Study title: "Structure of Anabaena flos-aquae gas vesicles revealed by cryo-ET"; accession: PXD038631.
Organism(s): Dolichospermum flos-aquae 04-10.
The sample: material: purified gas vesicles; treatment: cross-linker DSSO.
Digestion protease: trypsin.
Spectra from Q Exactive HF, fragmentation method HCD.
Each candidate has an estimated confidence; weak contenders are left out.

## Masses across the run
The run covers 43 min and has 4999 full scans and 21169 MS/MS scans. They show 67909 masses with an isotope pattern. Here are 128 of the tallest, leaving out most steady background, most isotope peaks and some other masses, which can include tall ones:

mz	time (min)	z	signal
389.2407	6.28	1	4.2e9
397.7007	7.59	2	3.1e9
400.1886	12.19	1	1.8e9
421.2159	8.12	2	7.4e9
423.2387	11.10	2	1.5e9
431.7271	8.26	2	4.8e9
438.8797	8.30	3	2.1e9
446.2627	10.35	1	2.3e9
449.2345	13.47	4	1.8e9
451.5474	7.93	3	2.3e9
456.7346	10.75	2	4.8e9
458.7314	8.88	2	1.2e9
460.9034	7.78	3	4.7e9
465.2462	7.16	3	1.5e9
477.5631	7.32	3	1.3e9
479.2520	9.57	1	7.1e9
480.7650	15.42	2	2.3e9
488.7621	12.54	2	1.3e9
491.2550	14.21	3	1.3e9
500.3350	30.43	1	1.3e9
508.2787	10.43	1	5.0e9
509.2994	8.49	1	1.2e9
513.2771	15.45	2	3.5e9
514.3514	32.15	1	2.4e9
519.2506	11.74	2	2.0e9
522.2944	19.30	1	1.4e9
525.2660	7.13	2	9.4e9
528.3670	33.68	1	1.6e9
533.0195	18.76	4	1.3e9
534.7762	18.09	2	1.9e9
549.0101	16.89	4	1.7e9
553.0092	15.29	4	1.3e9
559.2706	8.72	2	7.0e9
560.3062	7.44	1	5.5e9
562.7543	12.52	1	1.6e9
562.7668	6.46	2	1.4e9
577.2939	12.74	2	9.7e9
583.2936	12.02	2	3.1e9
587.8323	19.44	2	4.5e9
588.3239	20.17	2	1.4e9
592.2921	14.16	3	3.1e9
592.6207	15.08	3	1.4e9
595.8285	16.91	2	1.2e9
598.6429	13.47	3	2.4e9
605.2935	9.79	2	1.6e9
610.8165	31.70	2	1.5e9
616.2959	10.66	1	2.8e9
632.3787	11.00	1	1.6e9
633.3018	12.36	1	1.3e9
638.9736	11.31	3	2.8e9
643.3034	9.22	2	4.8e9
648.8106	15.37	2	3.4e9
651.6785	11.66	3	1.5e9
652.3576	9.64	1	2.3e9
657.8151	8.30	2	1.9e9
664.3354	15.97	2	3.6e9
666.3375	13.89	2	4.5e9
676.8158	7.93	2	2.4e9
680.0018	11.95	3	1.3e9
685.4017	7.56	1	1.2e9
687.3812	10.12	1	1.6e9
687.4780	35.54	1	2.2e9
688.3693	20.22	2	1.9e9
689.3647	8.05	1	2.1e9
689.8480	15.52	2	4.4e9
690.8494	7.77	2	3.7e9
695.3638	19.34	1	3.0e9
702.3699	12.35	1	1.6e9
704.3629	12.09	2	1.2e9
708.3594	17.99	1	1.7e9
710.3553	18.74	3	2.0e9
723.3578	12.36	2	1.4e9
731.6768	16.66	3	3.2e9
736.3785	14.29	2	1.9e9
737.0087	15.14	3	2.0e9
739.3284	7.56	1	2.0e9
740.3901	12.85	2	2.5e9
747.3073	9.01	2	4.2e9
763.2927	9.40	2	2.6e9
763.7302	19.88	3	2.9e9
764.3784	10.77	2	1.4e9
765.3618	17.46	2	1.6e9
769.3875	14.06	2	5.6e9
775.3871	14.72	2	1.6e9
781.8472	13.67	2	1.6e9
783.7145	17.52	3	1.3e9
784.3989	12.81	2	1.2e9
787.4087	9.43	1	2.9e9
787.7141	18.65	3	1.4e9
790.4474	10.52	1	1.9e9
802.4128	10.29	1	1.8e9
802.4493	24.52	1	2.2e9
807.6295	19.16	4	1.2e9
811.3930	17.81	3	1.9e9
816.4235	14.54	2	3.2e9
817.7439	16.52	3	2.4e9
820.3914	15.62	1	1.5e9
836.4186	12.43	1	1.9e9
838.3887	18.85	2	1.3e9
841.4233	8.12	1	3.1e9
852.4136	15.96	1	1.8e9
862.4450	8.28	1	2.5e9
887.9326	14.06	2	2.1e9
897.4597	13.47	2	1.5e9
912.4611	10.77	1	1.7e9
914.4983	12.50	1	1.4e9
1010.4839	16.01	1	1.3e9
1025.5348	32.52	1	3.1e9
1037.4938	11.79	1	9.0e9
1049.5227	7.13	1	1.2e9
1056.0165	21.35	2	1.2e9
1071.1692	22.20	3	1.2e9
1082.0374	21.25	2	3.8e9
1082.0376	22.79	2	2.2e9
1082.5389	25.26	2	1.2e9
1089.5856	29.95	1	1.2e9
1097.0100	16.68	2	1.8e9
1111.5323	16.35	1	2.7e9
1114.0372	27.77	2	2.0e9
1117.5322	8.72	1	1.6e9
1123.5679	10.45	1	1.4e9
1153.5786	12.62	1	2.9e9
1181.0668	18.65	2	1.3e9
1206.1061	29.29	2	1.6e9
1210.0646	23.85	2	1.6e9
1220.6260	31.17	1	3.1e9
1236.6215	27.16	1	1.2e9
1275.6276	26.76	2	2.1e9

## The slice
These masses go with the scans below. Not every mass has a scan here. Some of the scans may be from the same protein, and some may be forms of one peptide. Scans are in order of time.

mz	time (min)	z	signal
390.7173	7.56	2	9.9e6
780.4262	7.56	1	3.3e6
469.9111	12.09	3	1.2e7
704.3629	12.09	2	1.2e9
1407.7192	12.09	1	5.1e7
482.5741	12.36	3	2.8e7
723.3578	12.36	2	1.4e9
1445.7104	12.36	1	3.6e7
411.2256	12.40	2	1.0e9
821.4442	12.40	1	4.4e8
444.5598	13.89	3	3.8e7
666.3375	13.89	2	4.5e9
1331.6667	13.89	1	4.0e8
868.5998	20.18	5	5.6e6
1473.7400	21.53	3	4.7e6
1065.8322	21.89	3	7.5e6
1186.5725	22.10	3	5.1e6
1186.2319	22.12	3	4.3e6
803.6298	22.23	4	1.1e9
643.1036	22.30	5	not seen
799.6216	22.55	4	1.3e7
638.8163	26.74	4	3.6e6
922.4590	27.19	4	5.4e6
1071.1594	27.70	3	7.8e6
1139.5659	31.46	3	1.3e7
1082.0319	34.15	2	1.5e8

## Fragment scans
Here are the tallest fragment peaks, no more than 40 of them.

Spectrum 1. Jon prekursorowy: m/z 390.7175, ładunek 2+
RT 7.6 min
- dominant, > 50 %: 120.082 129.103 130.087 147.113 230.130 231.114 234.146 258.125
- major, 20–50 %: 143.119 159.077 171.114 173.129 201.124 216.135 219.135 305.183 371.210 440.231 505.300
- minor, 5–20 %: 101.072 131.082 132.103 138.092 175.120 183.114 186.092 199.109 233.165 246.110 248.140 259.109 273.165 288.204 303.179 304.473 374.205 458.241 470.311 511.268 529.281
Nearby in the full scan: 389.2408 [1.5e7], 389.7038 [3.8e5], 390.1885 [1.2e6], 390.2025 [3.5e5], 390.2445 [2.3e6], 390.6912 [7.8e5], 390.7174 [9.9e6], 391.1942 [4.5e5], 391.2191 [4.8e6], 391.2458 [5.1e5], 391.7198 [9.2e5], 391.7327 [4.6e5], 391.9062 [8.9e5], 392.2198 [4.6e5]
Proposed peptide: QFISASK
Conf.: 98%
Ion assignments:
147.113  y1
234.146  y2
305.183  y3
505.300  y5
129.103  y1-H2O
130.087  y1-NH3
216.135  y2-H2O
374.205  y4-H2O
258.125  b2-H2O
259.109  b2-NH3
371.210  b3-H2O
458.241  b4-H2O
529.281  b5-H2O
101.072  a1
248.140  a2
131.082  SA-CO internal
159.077  SA internal
173.129  IS-CO internal
183.114  IS-H2O internal
201.124  IS internal
246.110  SAS internal
120.082  immonium F

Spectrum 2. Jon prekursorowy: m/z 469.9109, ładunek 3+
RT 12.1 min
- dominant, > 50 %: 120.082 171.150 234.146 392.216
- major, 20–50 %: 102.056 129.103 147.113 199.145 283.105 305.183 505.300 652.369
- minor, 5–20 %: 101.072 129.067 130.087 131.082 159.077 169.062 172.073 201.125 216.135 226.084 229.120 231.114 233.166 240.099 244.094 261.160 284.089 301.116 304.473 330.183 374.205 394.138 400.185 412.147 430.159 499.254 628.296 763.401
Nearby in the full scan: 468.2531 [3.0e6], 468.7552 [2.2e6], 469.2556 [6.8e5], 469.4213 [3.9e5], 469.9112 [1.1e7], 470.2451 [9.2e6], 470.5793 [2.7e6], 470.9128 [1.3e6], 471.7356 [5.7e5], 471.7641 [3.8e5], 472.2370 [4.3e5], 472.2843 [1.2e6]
Compared with scan 1, this peptide measures about 627.29 Da heavier. Shared peaks include scan 1's y1, y2, y3 and y5.
Proposed peptide: VVEGNEQFISASK
Conf.: 99%
Ion assignments:
147.113  y1
234.146  y2
305.183  y3
392.216  y4
505.300  y5
652.369  y6
199.145  b2
499.254  b5
628.296  b6
129.103  y1-H2O
130.087  y1-NH3
216.135  y2-H2O
374.205  y4-H2O
763.401  y7-NH3
171.150  a2
131.082  SA-CO internal
159.077  SA internal
172.073  GN internal
201.125  IS internal
226.084  NE-H2O internal
229.120  VE internal
233.166  FI-CO internal
244.094  NE internal
261.160  FI internal
283.105  EGN-H2O internal
301.116  EGN internal
400.185  VEGN internal
430.159  EGNE internal
101.072  immonium Q
102.056  immonium E
120.082  immonium F

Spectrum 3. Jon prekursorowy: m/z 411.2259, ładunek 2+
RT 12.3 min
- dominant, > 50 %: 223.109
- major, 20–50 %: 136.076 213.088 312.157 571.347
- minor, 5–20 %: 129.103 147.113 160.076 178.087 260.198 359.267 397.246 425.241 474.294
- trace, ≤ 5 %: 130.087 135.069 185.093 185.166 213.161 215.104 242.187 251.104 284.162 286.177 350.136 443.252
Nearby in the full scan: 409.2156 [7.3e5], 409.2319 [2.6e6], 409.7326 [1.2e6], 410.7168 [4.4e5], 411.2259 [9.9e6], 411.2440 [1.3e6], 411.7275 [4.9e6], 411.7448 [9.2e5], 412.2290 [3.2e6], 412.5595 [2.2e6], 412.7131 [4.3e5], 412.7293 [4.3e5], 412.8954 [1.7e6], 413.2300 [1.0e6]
Proposed peptide: SYPDVLK
Conf.: 99%
Ion assignments:
147.113  y1
260.198  y2
359.267  y3
474.294  y4
571.347  y5
286.177  y5++
251.104  b2
129.103  y1-H2O
130.087  y1-NH3
242.187  y2-H2O
223.109  a2
185.093  PD-CO internal
185.166  VL-CO internal
213.088  PD internal
213.161  VL internal
215.104  DV internal
312.157  PDV internal
425.241  PDVL internal
136.076  immonium Y

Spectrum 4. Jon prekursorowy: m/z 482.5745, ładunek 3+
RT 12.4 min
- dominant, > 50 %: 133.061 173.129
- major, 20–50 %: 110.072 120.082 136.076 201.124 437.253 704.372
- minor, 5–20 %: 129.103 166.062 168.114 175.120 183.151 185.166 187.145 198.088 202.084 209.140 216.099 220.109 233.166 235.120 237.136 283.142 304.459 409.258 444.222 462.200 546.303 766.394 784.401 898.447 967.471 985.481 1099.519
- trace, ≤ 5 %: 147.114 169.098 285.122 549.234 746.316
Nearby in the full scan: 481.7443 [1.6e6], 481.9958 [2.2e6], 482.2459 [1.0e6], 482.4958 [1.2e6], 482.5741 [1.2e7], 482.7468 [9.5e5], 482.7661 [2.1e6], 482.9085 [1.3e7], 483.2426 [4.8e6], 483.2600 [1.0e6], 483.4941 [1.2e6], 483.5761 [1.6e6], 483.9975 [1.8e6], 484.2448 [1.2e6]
Proposed peptide: SIVHPSYNSNTLN
Conf.: 99%
Ion assignments:
133.061  y1
201.124  b2
437.253  b4
784.401  b7
898.447  b8
985.481  b9
1099.519  b10
766.394  b7-H2O
967.471  b9-H2O
173.129  a2
409.258  a4
198.088  NT-H2O internal
202.084  NS internal
209.140  VH-CO internal
216.099  NT internal
235.120  HP internal
237.136  VH internal
462.200  PSYN internal
549.234  PSYNS internal
110.072  immonium H
136.076  immonium Y

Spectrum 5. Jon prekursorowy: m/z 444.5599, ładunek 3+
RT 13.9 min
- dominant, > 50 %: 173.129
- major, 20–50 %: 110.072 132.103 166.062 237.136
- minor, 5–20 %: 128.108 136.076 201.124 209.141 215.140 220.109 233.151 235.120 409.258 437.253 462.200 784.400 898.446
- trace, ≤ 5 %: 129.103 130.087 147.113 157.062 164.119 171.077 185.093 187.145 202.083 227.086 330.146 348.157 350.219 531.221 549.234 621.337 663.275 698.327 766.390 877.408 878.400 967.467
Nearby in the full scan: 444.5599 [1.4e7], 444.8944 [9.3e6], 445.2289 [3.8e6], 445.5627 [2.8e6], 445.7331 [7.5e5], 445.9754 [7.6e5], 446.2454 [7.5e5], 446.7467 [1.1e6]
Against scan 4, the neutral mass is about 114.04 Da lighter. Shared peaks include scan 4's b2, b4, b7 and b8.
Proposed peptide: SIVHPSYNSNTL
Conf.: 99%
Ion assignments:
132.103  y1
233.151  y2
201.124  b2
437.253  b4
621.337  b6
784.400  b7
898.446  b8
215.140  y2-H2O
877.408  y8-H2O
878.400  y8-NH3
766.390  b7-H2O
967.467  b9-H2O
173.129  a2
409.258  a4
185.093  PS internal
202.083  NS internal
209.141  VH-CO internal
235.120  HP internal
237.136  VH internal
330.146  PSY-H2O internal
348.157  PSY internal
350.219  IVH internal
462.200  PSYN internal
549.234  PSYNS internal
663.275  PSYNSN internal
110.072  immonium H
136.076  immonium Y

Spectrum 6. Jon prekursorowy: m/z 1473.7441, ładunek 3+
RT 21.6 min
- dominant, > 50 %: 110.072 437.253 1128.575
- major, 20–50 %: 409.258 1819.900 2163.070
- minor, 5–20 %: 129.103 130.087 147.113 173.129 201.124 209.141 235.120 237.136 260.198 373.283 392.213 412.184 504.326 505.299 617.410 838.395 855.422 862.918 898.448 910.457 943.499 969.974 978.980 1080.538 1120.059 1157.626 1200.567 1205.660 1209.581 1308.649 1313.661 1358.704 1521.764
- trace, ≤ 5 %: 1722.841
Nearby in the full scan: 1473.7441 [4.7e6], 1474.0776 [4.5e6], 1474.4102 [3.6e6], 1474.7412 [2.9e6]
Proposed peptide: LGEDNINVVEGNEQFISASKSIVHPSYNSNTLNNDIMLIK isolated at M+2
Conf.: 45%
Other possibilities: anything else 55%
Ion assignments:
147.113  y1
260.198  y2
373.283  y3
504.326  y4
617.410  y5
855.422  b8
1521.764  b28++
129.103  y1-H2O
130.087  y1-NH3
943.499  y8-NH3
1157.626  y10-NH3
1358.704  y12-NH3
1722.841  y15-NH3
1819.900  y16-NH3
910.457  y16-NH3++
978.980  y17-NH3++
1128.575  y20-NH3++
838.395  b8-NH3
173.129  IS-CO internal
201.124  IS internal
209.141  VH-CO internal
235.120  HP internal
237.136  VH internal
437.253  SIVH internal
110.072  immonium H

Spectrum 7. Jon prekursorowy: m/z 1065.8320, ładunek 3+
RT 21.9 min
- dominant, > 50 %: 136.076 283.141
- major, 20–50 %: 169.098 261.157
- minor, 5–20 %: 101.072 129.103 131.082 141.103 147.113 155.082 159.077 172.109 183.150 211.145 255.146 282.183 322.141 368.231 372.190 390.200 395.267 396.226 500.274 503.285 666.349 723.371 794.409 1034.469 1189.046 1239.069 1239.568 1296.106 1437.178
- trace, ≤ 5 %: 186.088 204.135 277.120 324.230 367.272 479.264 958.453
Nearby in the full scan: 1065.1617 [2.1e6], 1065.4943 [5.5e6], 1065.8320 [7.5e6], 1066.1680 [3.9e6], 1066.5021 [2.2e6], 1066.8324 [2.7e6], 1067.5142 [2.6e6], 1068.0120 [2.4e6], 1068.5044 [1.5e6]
Proposed peptide: APILSDSSCKSAYPGQITSNMFCAGYLEGGK
Conf.: 90%
Ion assignments:
147.113  y1
204.135  y2
261.157  y3
131.082  y3++
390.200  y4
503.285  y5
666.349  y6
723.371  y7
794.409  y8
169.098  b2
282.183  b3
395.267  b4
129.103  y1-H2O
372.190  y4-H2O
141.103  a2
367.272  a4
155.082  PG internal
159.077  SA internal
183.150  PI-CO internal
186.088  GQ internal
211.145  PI internal
283.141  PGQ internal
322.141  SAY internal
324.230  PIL internal
396.226  PGQI internal
101.072  immonium Q
136.076  immonium Y

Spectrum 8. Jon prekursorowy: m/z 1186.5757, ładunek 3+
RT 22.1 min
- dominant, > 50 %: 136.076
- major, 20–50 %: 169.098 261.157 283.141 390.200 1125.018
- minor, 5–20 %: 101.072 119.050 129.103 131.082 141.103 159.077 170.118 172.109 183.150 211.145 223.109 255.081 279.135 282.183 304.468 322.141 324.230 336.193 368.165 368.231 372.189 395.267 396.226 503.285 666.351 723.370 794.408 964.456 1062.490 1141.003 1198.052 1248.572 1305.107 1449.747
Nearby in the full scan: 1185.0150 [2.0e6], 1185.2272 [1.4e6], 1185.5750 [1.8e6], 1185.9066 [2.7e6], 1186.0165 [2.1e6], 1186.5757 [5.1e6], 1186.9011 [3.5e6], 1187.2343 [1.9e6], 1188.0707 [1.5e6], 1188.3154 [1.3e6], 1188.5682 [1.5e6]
Proposed peptide: CLKAPILSDSSCKSAYPGQITSNM[+15.9949]FCAGYLEGGK isolated at M+2
Conf.: 50%
Other possibilities: CLKAPILSDSSCKSAYP[+15.9949]GQITSNMFCAGYLEGGK isolated at M+2 5%; anything else 45%
Localization is not certain.
Ion assignments, assuming the first:
261.157  y3
131.082  y3++
390.200  y4
503.285  y5
666.351  y6
723.370  y7
794.408  y8
129.103  y1-H2O
372.189  y4-H2O
282.183  API internal
283.141  PGQ internal
322.141  SAY internal
324.230  PIL internal
395.267  APIL internal
396.226  PGQI internal
101.072  immonium Q
136.076  immonium Y

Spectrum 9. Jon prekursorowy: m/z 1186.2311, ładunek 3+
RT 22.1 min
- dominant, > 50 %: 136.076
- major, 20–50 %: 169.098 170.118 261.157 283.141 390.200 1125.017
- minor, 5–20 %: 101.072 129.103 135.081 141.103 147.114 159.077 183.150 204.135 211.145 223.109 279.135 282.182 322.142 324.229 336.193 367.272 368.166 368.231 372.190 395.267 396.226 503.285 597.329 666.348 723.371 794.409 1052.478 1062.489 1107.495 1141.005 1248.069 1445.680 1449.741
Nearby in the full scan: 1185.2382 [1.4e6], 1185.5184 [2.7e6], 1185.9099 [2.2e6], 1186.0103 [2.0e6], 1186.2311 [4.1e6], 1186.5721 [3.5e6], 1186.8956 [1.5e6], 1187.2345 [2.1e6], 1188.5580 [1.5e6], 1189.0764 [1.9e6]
Proposed peptide: CLKAPILSDSSCKSAYPGQITSNM[+15.9949]FCAGYLEGGK isolated at M+1
Conf.: 50%
Other possibilities: CLKAPILSDSSCKSAYP[+15.9949]GQITSNMFCAGYLEGGK isolated at M+1 5%; anything else 45%
Localization is not certain.
Ion assignments, assuming the first:
147.114  y1
204.135  y2
261.157  y3
390.200  y4
503.285  y5
666.348  y6
723.371  y7
794.409  y8
1445.680  b28++
129.103  y1-H2O
372.190  y4-H2O
141.103  AP-CO internal
159.077  SA internal
169.098  AP internal
183.150  PI-CO internal
211.145  PI internal
282.182  API internal
283.141  PGQ internal
322.142  SAY internal
324.229  PIL internal
395.267  APIL internal
396.226  PGQI internal
101.072  immonium Q
136.076  immonium Y

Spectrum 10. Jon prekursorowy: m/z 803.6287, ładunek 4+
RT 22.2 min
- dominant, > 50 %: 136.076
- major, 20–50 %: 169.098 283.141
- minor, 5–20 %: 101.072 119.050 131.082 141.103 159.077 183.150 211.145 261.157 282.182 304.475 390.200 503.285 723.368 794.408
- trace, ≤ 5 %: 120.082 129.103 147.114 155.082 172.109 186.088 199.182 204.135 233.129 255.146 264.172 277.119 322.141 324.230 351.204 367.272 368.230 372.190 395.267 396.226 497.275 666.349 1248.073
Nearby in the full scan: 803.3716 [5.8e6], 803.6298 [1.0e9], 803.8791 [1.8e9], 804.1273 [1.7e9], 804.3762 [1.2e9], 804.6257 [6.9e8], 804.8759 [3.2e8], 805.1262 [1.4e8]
Against scan 7, this peptide measures about 16.01 Da heavier. The peaks in common include that scan's y2, y3, y3++, y4, y5, y6, y7 and y8.
Proposed peptide: APILSDSSCKSAYPGQITSNM[+15.9949]FCAGYLEGGK
Conf.: 65%
Other possibilities: APILSDSSCKSAYP[+15.9949]GQITSNMFCAGYLEGGK 25%
Localization is not certain.
Ion assignments, assuming the first:
147.114  y1
204.135  y2
261.157  y3
131.082  y3++
390.200  y4
503.285  y5
666.349  y6
723.368  y7
794.408  y8
169.098  b2
282.182  b3
395.267  b4
129.103  y1-H2O
372.190  y4-H2O
264.172  b3-H2O
141.103  a2
367.272  a4
155.082  PG internal
159.077  SA internal
183.150  PI-CO internal
186.088  GQ internal
211.145  PI internal
283.141  PGQ internal
322.141  SAY internal
324.230  PIL internal
396.226  PGQI internal
497.275  PGQIT internal
101.072  immonium Q
120.082  immonium F
136.076  immonium Y

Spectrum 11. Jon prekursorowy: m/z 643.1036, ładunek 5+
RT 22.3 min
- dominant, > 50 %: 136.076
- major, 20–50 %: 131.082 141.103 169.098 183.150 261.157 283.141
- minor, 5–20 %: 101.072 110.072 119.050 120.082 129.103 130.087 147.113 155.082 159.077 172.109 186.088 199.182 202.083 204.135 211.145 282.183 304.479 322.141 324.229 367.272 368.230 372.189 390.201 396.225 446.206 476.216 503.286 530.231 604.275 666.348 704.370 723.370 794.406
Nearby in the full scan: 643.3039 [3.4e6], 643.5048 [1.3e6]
Compared with scan 7, this peptide measures about 16.01 Da heavier. Shared peaks include scan 7's y2, y3, y3++, y4, y5, y6, y7 and y8.
Proposed peptide: APILSDSSCKSAYPGQITSNM[+15.9949]FCAGYLEGGK
Conf.: 65%
Other possibilities: APILSDSSCKSAYP[+15.9949]GQITSNMFCAGYLEGGK 25%
Localization is not certain.
Ion assignments, assuming the first:
147.113  y1
204.135  y2
261.157  y3
131.082  y3++
390.201  y4
503.286  y5
666.348  y6
723.370  y7
794.406  y8
169.098  b2
282.183  b3
129.103  y1-H2O
130.087  y1-NH3
372.189  y4-H2O
141.103  a2
155.082  PG internal
159.077  SA internal
183.150  PI-CO internal
186.088  GQ internal
202.083  SN internal
211.145  PI internal
283.141  PGQ internal
322.141  SAY internal
324.229  PIL internal
396.225  PGQI internal
446.206  YPGQ internal
101.072  immonium Q
120.082  immonium F
136.076  immonium Y

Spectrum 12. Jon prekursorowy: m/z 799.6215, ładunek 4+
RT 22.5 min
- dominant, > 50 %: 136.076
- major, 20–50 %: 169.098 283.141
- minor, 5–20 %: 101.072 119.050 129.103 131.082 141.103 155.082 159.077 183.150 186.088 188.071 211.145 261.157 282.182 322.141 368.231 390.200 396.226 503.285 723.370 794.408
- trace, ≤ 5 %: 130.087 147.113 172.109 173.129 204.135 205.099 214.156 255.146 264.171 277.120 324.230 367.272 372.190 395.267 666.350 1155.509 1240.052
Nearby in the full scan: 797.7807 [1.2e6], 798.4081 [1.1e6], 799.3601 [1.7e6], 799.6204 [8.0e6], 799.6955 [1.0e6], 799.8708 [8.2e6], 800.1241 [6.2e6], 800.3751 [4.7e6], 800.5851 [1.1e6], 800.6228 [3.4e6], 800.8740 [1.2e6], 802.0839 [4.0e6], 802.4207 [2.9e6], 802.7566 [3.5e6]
The same neutral mass as scan 7, in a different charge state. Recurring here: that scan's y2, y3, y3++, y4, y5, y6, y7 and y8.
Proposed peptide: APILSDSSCKSAYPGQITSNMFCAGYLEGGK
Conf.: 90%
Ion assignments:
147.113  y1
204.135  y2
261.157  y3
131.082  y3++
390.200  y4
503.285  y5
666.350  y6
723.370  y7
794.408  y8
169.098  b2
282.182  b3
395.267  b4
129.103  y1-H2O
130.087  y1-NH3
372.190  y4-H2O
264.171  b3-H2O
141.103  a2
367.272  a4
155.082  PG internal
159.077  SA internal
183.150  PI-CO internal
186.088  GQ internal
211.145  PI internal
283.141  PGQ internal
322.141  SAY internal
324.230  PIL internal
396.226  PGQI internal
101.072  immonium Q
136.076  immonium Y

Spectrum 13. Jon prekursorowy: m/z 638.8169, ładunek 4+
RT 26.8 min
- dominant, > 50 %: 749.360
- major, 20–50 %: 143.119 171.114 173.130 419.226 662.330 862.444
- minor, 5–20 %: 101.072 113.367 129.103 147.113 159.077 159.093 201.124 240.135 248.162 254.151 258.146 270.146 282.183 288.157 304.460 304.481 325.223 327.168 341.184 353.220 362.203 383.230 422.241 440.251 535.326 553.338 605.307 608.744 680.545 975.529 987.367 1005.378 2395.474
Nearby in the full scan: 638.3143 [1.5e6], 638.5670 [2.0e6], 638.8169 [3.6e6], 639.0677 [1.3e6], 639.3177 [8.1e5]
Proposed peptide: VASISLPTSCASAGTQCLISGWGNTK
Conf.: 90%
Ion assignments:
147.113  y1
248.162  y2
362.203  y3
419.226  y4
605.307  y5
662.330  y6
749.360  y7
862.444  y8
975.529  y9
171.114  b2
258.146  b3
129.103  y1-H2O
240.135  b3-H2O
353.220  b4-H2O
440.251  b5-H2O
553.338  b6-H2O
143.119  a2
159.077  AS internal
173.130  SI-CO internal
201.124  SI internal
270.146  SIS-H2O internal
288.157  SIS internal
101.072  immonium Q
159.093  immonium W

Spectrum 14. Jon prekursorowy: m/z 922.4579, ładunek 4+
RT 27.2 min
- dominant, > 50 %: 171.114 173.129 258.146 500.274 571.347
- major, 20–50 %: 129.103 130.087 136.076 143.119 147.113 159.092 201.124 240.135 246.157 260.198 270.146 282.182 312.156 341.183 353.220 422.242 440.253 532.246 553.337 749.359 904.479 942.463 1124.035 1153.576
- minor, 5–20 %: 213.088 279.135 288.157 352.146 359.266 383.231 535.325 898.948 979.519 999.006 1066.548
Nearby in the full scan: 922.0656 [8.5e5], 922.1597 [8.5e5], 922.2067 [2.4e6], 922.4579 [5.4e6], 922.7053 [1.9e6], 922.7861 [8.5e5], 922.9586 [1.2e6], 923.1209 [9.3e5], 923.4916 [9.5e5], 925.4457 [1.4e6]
Relative to scan 13, this peptide measures about 1134.56 Da heavier. Recurring here: scan 13's b2, b3 and y1.
Proposed peptide: VASISLPTSCASAGTQCLISGWGNTKSSGTSYPDVLK
Conf.: 90%
Ion assignments:
147.113  y1
260.198  y2
359.266  y3
979.519  y9
1066.548  y10
1153.576  y11
898.948  y17++
942.463  y18++
999.006  y19++
171.114  b2
258.146  b3
571.347  b6
129.103  y1-H2O
130.087  y1-NH3
904.479  y8-H2O
240.135  b3-H2O
353.220  b4-H2O
440.253  b5-H2O
553.337  b6-H2O
143.119  a2
173.129  SI-CO internal
201.124  SI internal
213.088  PD internal
270.146  SIS-H2O internal
288.157  SIS internal
312.156  PDV internal
136.076  immonium Y
159.092  immonium W

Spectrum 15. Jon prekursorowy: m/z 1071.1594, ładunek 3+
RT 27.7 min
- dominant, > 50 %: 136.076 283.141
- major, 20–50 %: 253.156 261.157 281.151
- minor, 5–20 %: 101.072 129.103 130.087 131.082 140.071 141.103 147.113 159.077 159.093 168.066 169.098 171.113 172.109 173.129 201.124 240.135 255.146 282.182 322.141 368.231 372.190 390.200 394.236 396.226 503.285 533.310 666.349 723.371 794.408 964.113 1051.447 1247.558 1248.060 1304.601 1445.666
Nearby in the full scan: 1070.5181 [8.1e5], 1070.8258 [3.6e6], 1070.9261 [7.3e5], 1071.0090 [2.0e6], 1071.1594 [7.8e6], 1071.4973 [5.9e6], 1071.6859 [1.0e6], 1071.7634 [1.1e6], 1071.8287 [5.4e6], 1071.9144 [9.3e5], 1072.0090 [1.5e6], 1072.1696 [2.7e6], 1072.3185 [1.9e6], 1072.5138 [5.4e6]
Against scan 7, the neutral mass is about 15.98 Da heavier. The peaks in common include that scan's y1, y3, y3++, y4, y5, y6, y7 and y8.
Proposed peptide: APILSDSSCKSAYPGQITSNM[+15.9949]FCAGYLEGGK
Conf.: 70%
Other possibilities: APILSDSSCKSAYP[+15.9949]GQITSNMFCAGYLEGGK 15%
Localization is not certain.
Ion assignments, assuming the first:
147.113  y1
261.157  y3
131.082  y3++
390.200  y4
503.285  y5
666.349  y6
723.371  y7
794.408  y8
169.098  b2
282.182  b3
129.103  y1-H2O
130.087  y1-NH3
372.190  y4-H2O
141.103  a2
159.077  SA internal
173.129  LS-CO internal
201.124  LS internal
283.141  PGQ internal
322.141  SAY internal
396.226  PGQI internal
101.072  immonium Q
136.076  immonium Y

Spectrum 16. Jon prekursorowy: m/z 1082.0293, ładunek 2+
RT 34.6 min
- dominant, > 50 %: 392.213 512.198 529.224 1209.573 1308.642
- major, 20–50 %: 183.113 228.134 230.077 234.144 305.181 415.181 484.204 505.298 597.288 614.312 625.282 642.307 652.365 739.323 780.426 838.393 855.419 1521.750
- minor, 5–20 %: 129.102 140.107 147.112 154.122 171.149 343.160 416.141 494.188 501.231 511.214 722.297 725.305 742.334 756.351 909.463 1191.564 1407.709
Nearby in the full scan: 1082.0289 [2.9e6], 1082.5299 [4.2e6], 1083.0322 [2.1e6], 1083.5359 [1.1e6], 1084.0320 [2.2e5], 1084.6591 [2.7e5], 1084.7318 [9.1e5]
Against scan 2, this peptide measures about 755.33 Da heavier. Shared peaks include scan 2's y1, y2, y3, y4, y5 and y6.
Proposed peptide: LGEDNINVVEGNEQFISASK
Conf.: 90%
Ion assignments:
147.112  y1
234.144  y2
305.181  y3
392.213  y4
505.298  y5
652.365  y6
780.426  y7
909.463  y8
1209.573  y11
1308.642  y12
1407.709  y13
1521.750  y14
415.181  b4
529.224  b5
642.307  b6
756.351  b7
855.419  b8
129.102  y1-H2O
1191.564  y11-H2O
511.214  b5-H2O
512.198  b5-NH3
625.282  b6-NH3
739.323  b7-NH3
838.393  b8-NH3
501.231  a5
614.312  a6
228.134  NI internal
230.077  DN internal
343.160  DNI internal
416.141  GEDN internal

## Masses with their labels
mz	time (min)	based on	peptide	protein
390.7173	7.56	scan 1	QFISASK	PRSS1 of Bos taurus, a contaminant
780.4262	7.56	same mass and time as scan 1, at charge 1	QFISASK	PRSS1 of Bos taurus, a contaminant
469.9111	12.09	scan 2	VVEGNEQFISASK	PRSS1 of Bos taurus, a contaminant
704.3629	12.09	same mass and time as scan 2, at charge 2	VVEGNEQFISASK	PRSS1 of Bos taurus, a contaminant
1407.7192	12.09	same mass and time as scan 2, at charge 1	VVEGNEQFISASK	PRSS1 of Bos taurus, a contaminant
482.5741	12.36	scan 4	SIVHPSYNSNTLN	PRSS1 of Bos taurus, a contaminant
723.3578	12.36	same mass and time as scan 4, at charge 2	SIVHPSYNSNTLN	PRSS1 of Bos taurus, a contaminant
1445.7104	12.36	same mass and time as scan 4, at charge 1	SIVHPSYNSNTLN	PRSS1 of Bos taurus, a contaminant
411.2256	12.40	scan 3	SYPDVLK	PRSS1 of Bos taurus, a contaminant
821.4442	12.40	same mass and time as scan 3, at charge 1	SYPDVLK	PRSS1 of Bos taurus, a contaminant
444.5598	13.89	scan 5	SIVHPSYNSNTL	PRSS1 of Bos taurus, a contaminant
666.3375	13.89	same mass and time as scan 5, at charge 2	SIVHPSYNSNTL	PRSS1 of Bos taurus, a contaminant
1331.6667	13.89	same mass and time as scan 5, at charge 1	SIVHPSYNSNTL	PRSS1 of Bos taurus, a contaminant
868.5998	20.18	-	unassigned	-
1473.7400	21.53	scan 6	LGEDNINVVEGNEQFISASKSIVHPSYNSNTLNNDIMLIK isolated at M+2 (only a guess)	PRSS1 of Bos taurus, a contaminant, if the peptide is right
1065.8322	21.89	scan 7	APILSDSSCKSAYPGQITSNMFCAGYLEGGK	PRSS1 of Bos taurus, a contaminant
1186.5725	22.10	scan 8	CLKAPILSDSSCKSAYPGQITSNM[+15.9949]FCAGYLEGGK isolated at M+2 (uncertain)	PRSS1 of Bos taurus, a contaminant, if the peptide is right
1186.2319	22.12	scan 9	CLKAPILSDSSCKSAYPGQITSNM[+15.9949]FCAGYLEGGK isolated at M+1 (uncertain)	PRSS1 of Bos taurus, a contaminant, if the peptide is right
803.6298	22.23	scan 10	APILSDSSCKSAYPGQITSNM[+15.9949]FCAGYLEGGK (site uncertain)	PRSS1 of Bos taurus, a contaminant
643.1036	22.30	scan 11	APILSDSSCKSAYPGQITSNM[+15.9949]FCAGYLEGGK (site uncertain)	PRSS1 of Bos taurus, a contaminant
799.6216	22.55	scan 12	APILSDSSCKSAYPGQITSNMFCAGYLEGGK	PRSS1 of Bos taurus, a contaminant
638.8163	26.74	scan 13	VASISLPTSCASAGTQCLISGWGNTK	PRSS1 of Bos taurus, a contaminant
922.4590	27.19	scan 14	VASISLPTSCASAGTQCLISGWGNTKSSGTSYPDVLK	PRSS1 of Bos taurus, a contaminant
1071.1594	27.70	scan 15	APILSDSSCKSAYPGQITSNM[+15.9949]FCAGYLEGGK (site uncertain)	PRSS1 of Bos taurus, a contaminant
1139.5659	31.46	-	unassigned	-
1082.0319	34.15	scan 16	LGEDNINVVEGNEQFISASK	PRSS1 of Bos taurus, a contaminant

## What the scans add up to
- Scans 1, 2, 3, 4, 5, 7, 10, 11, 12, 13, 14, 15 and 16: 9 peptides of Serine protease 1 (PRSS1, P00760, Bos taurus), a common contaminant. These scans cover residues 73-105, 123-159 and 163-193 of its 246 residues. Scans 6, 8 and 9 may belong here too.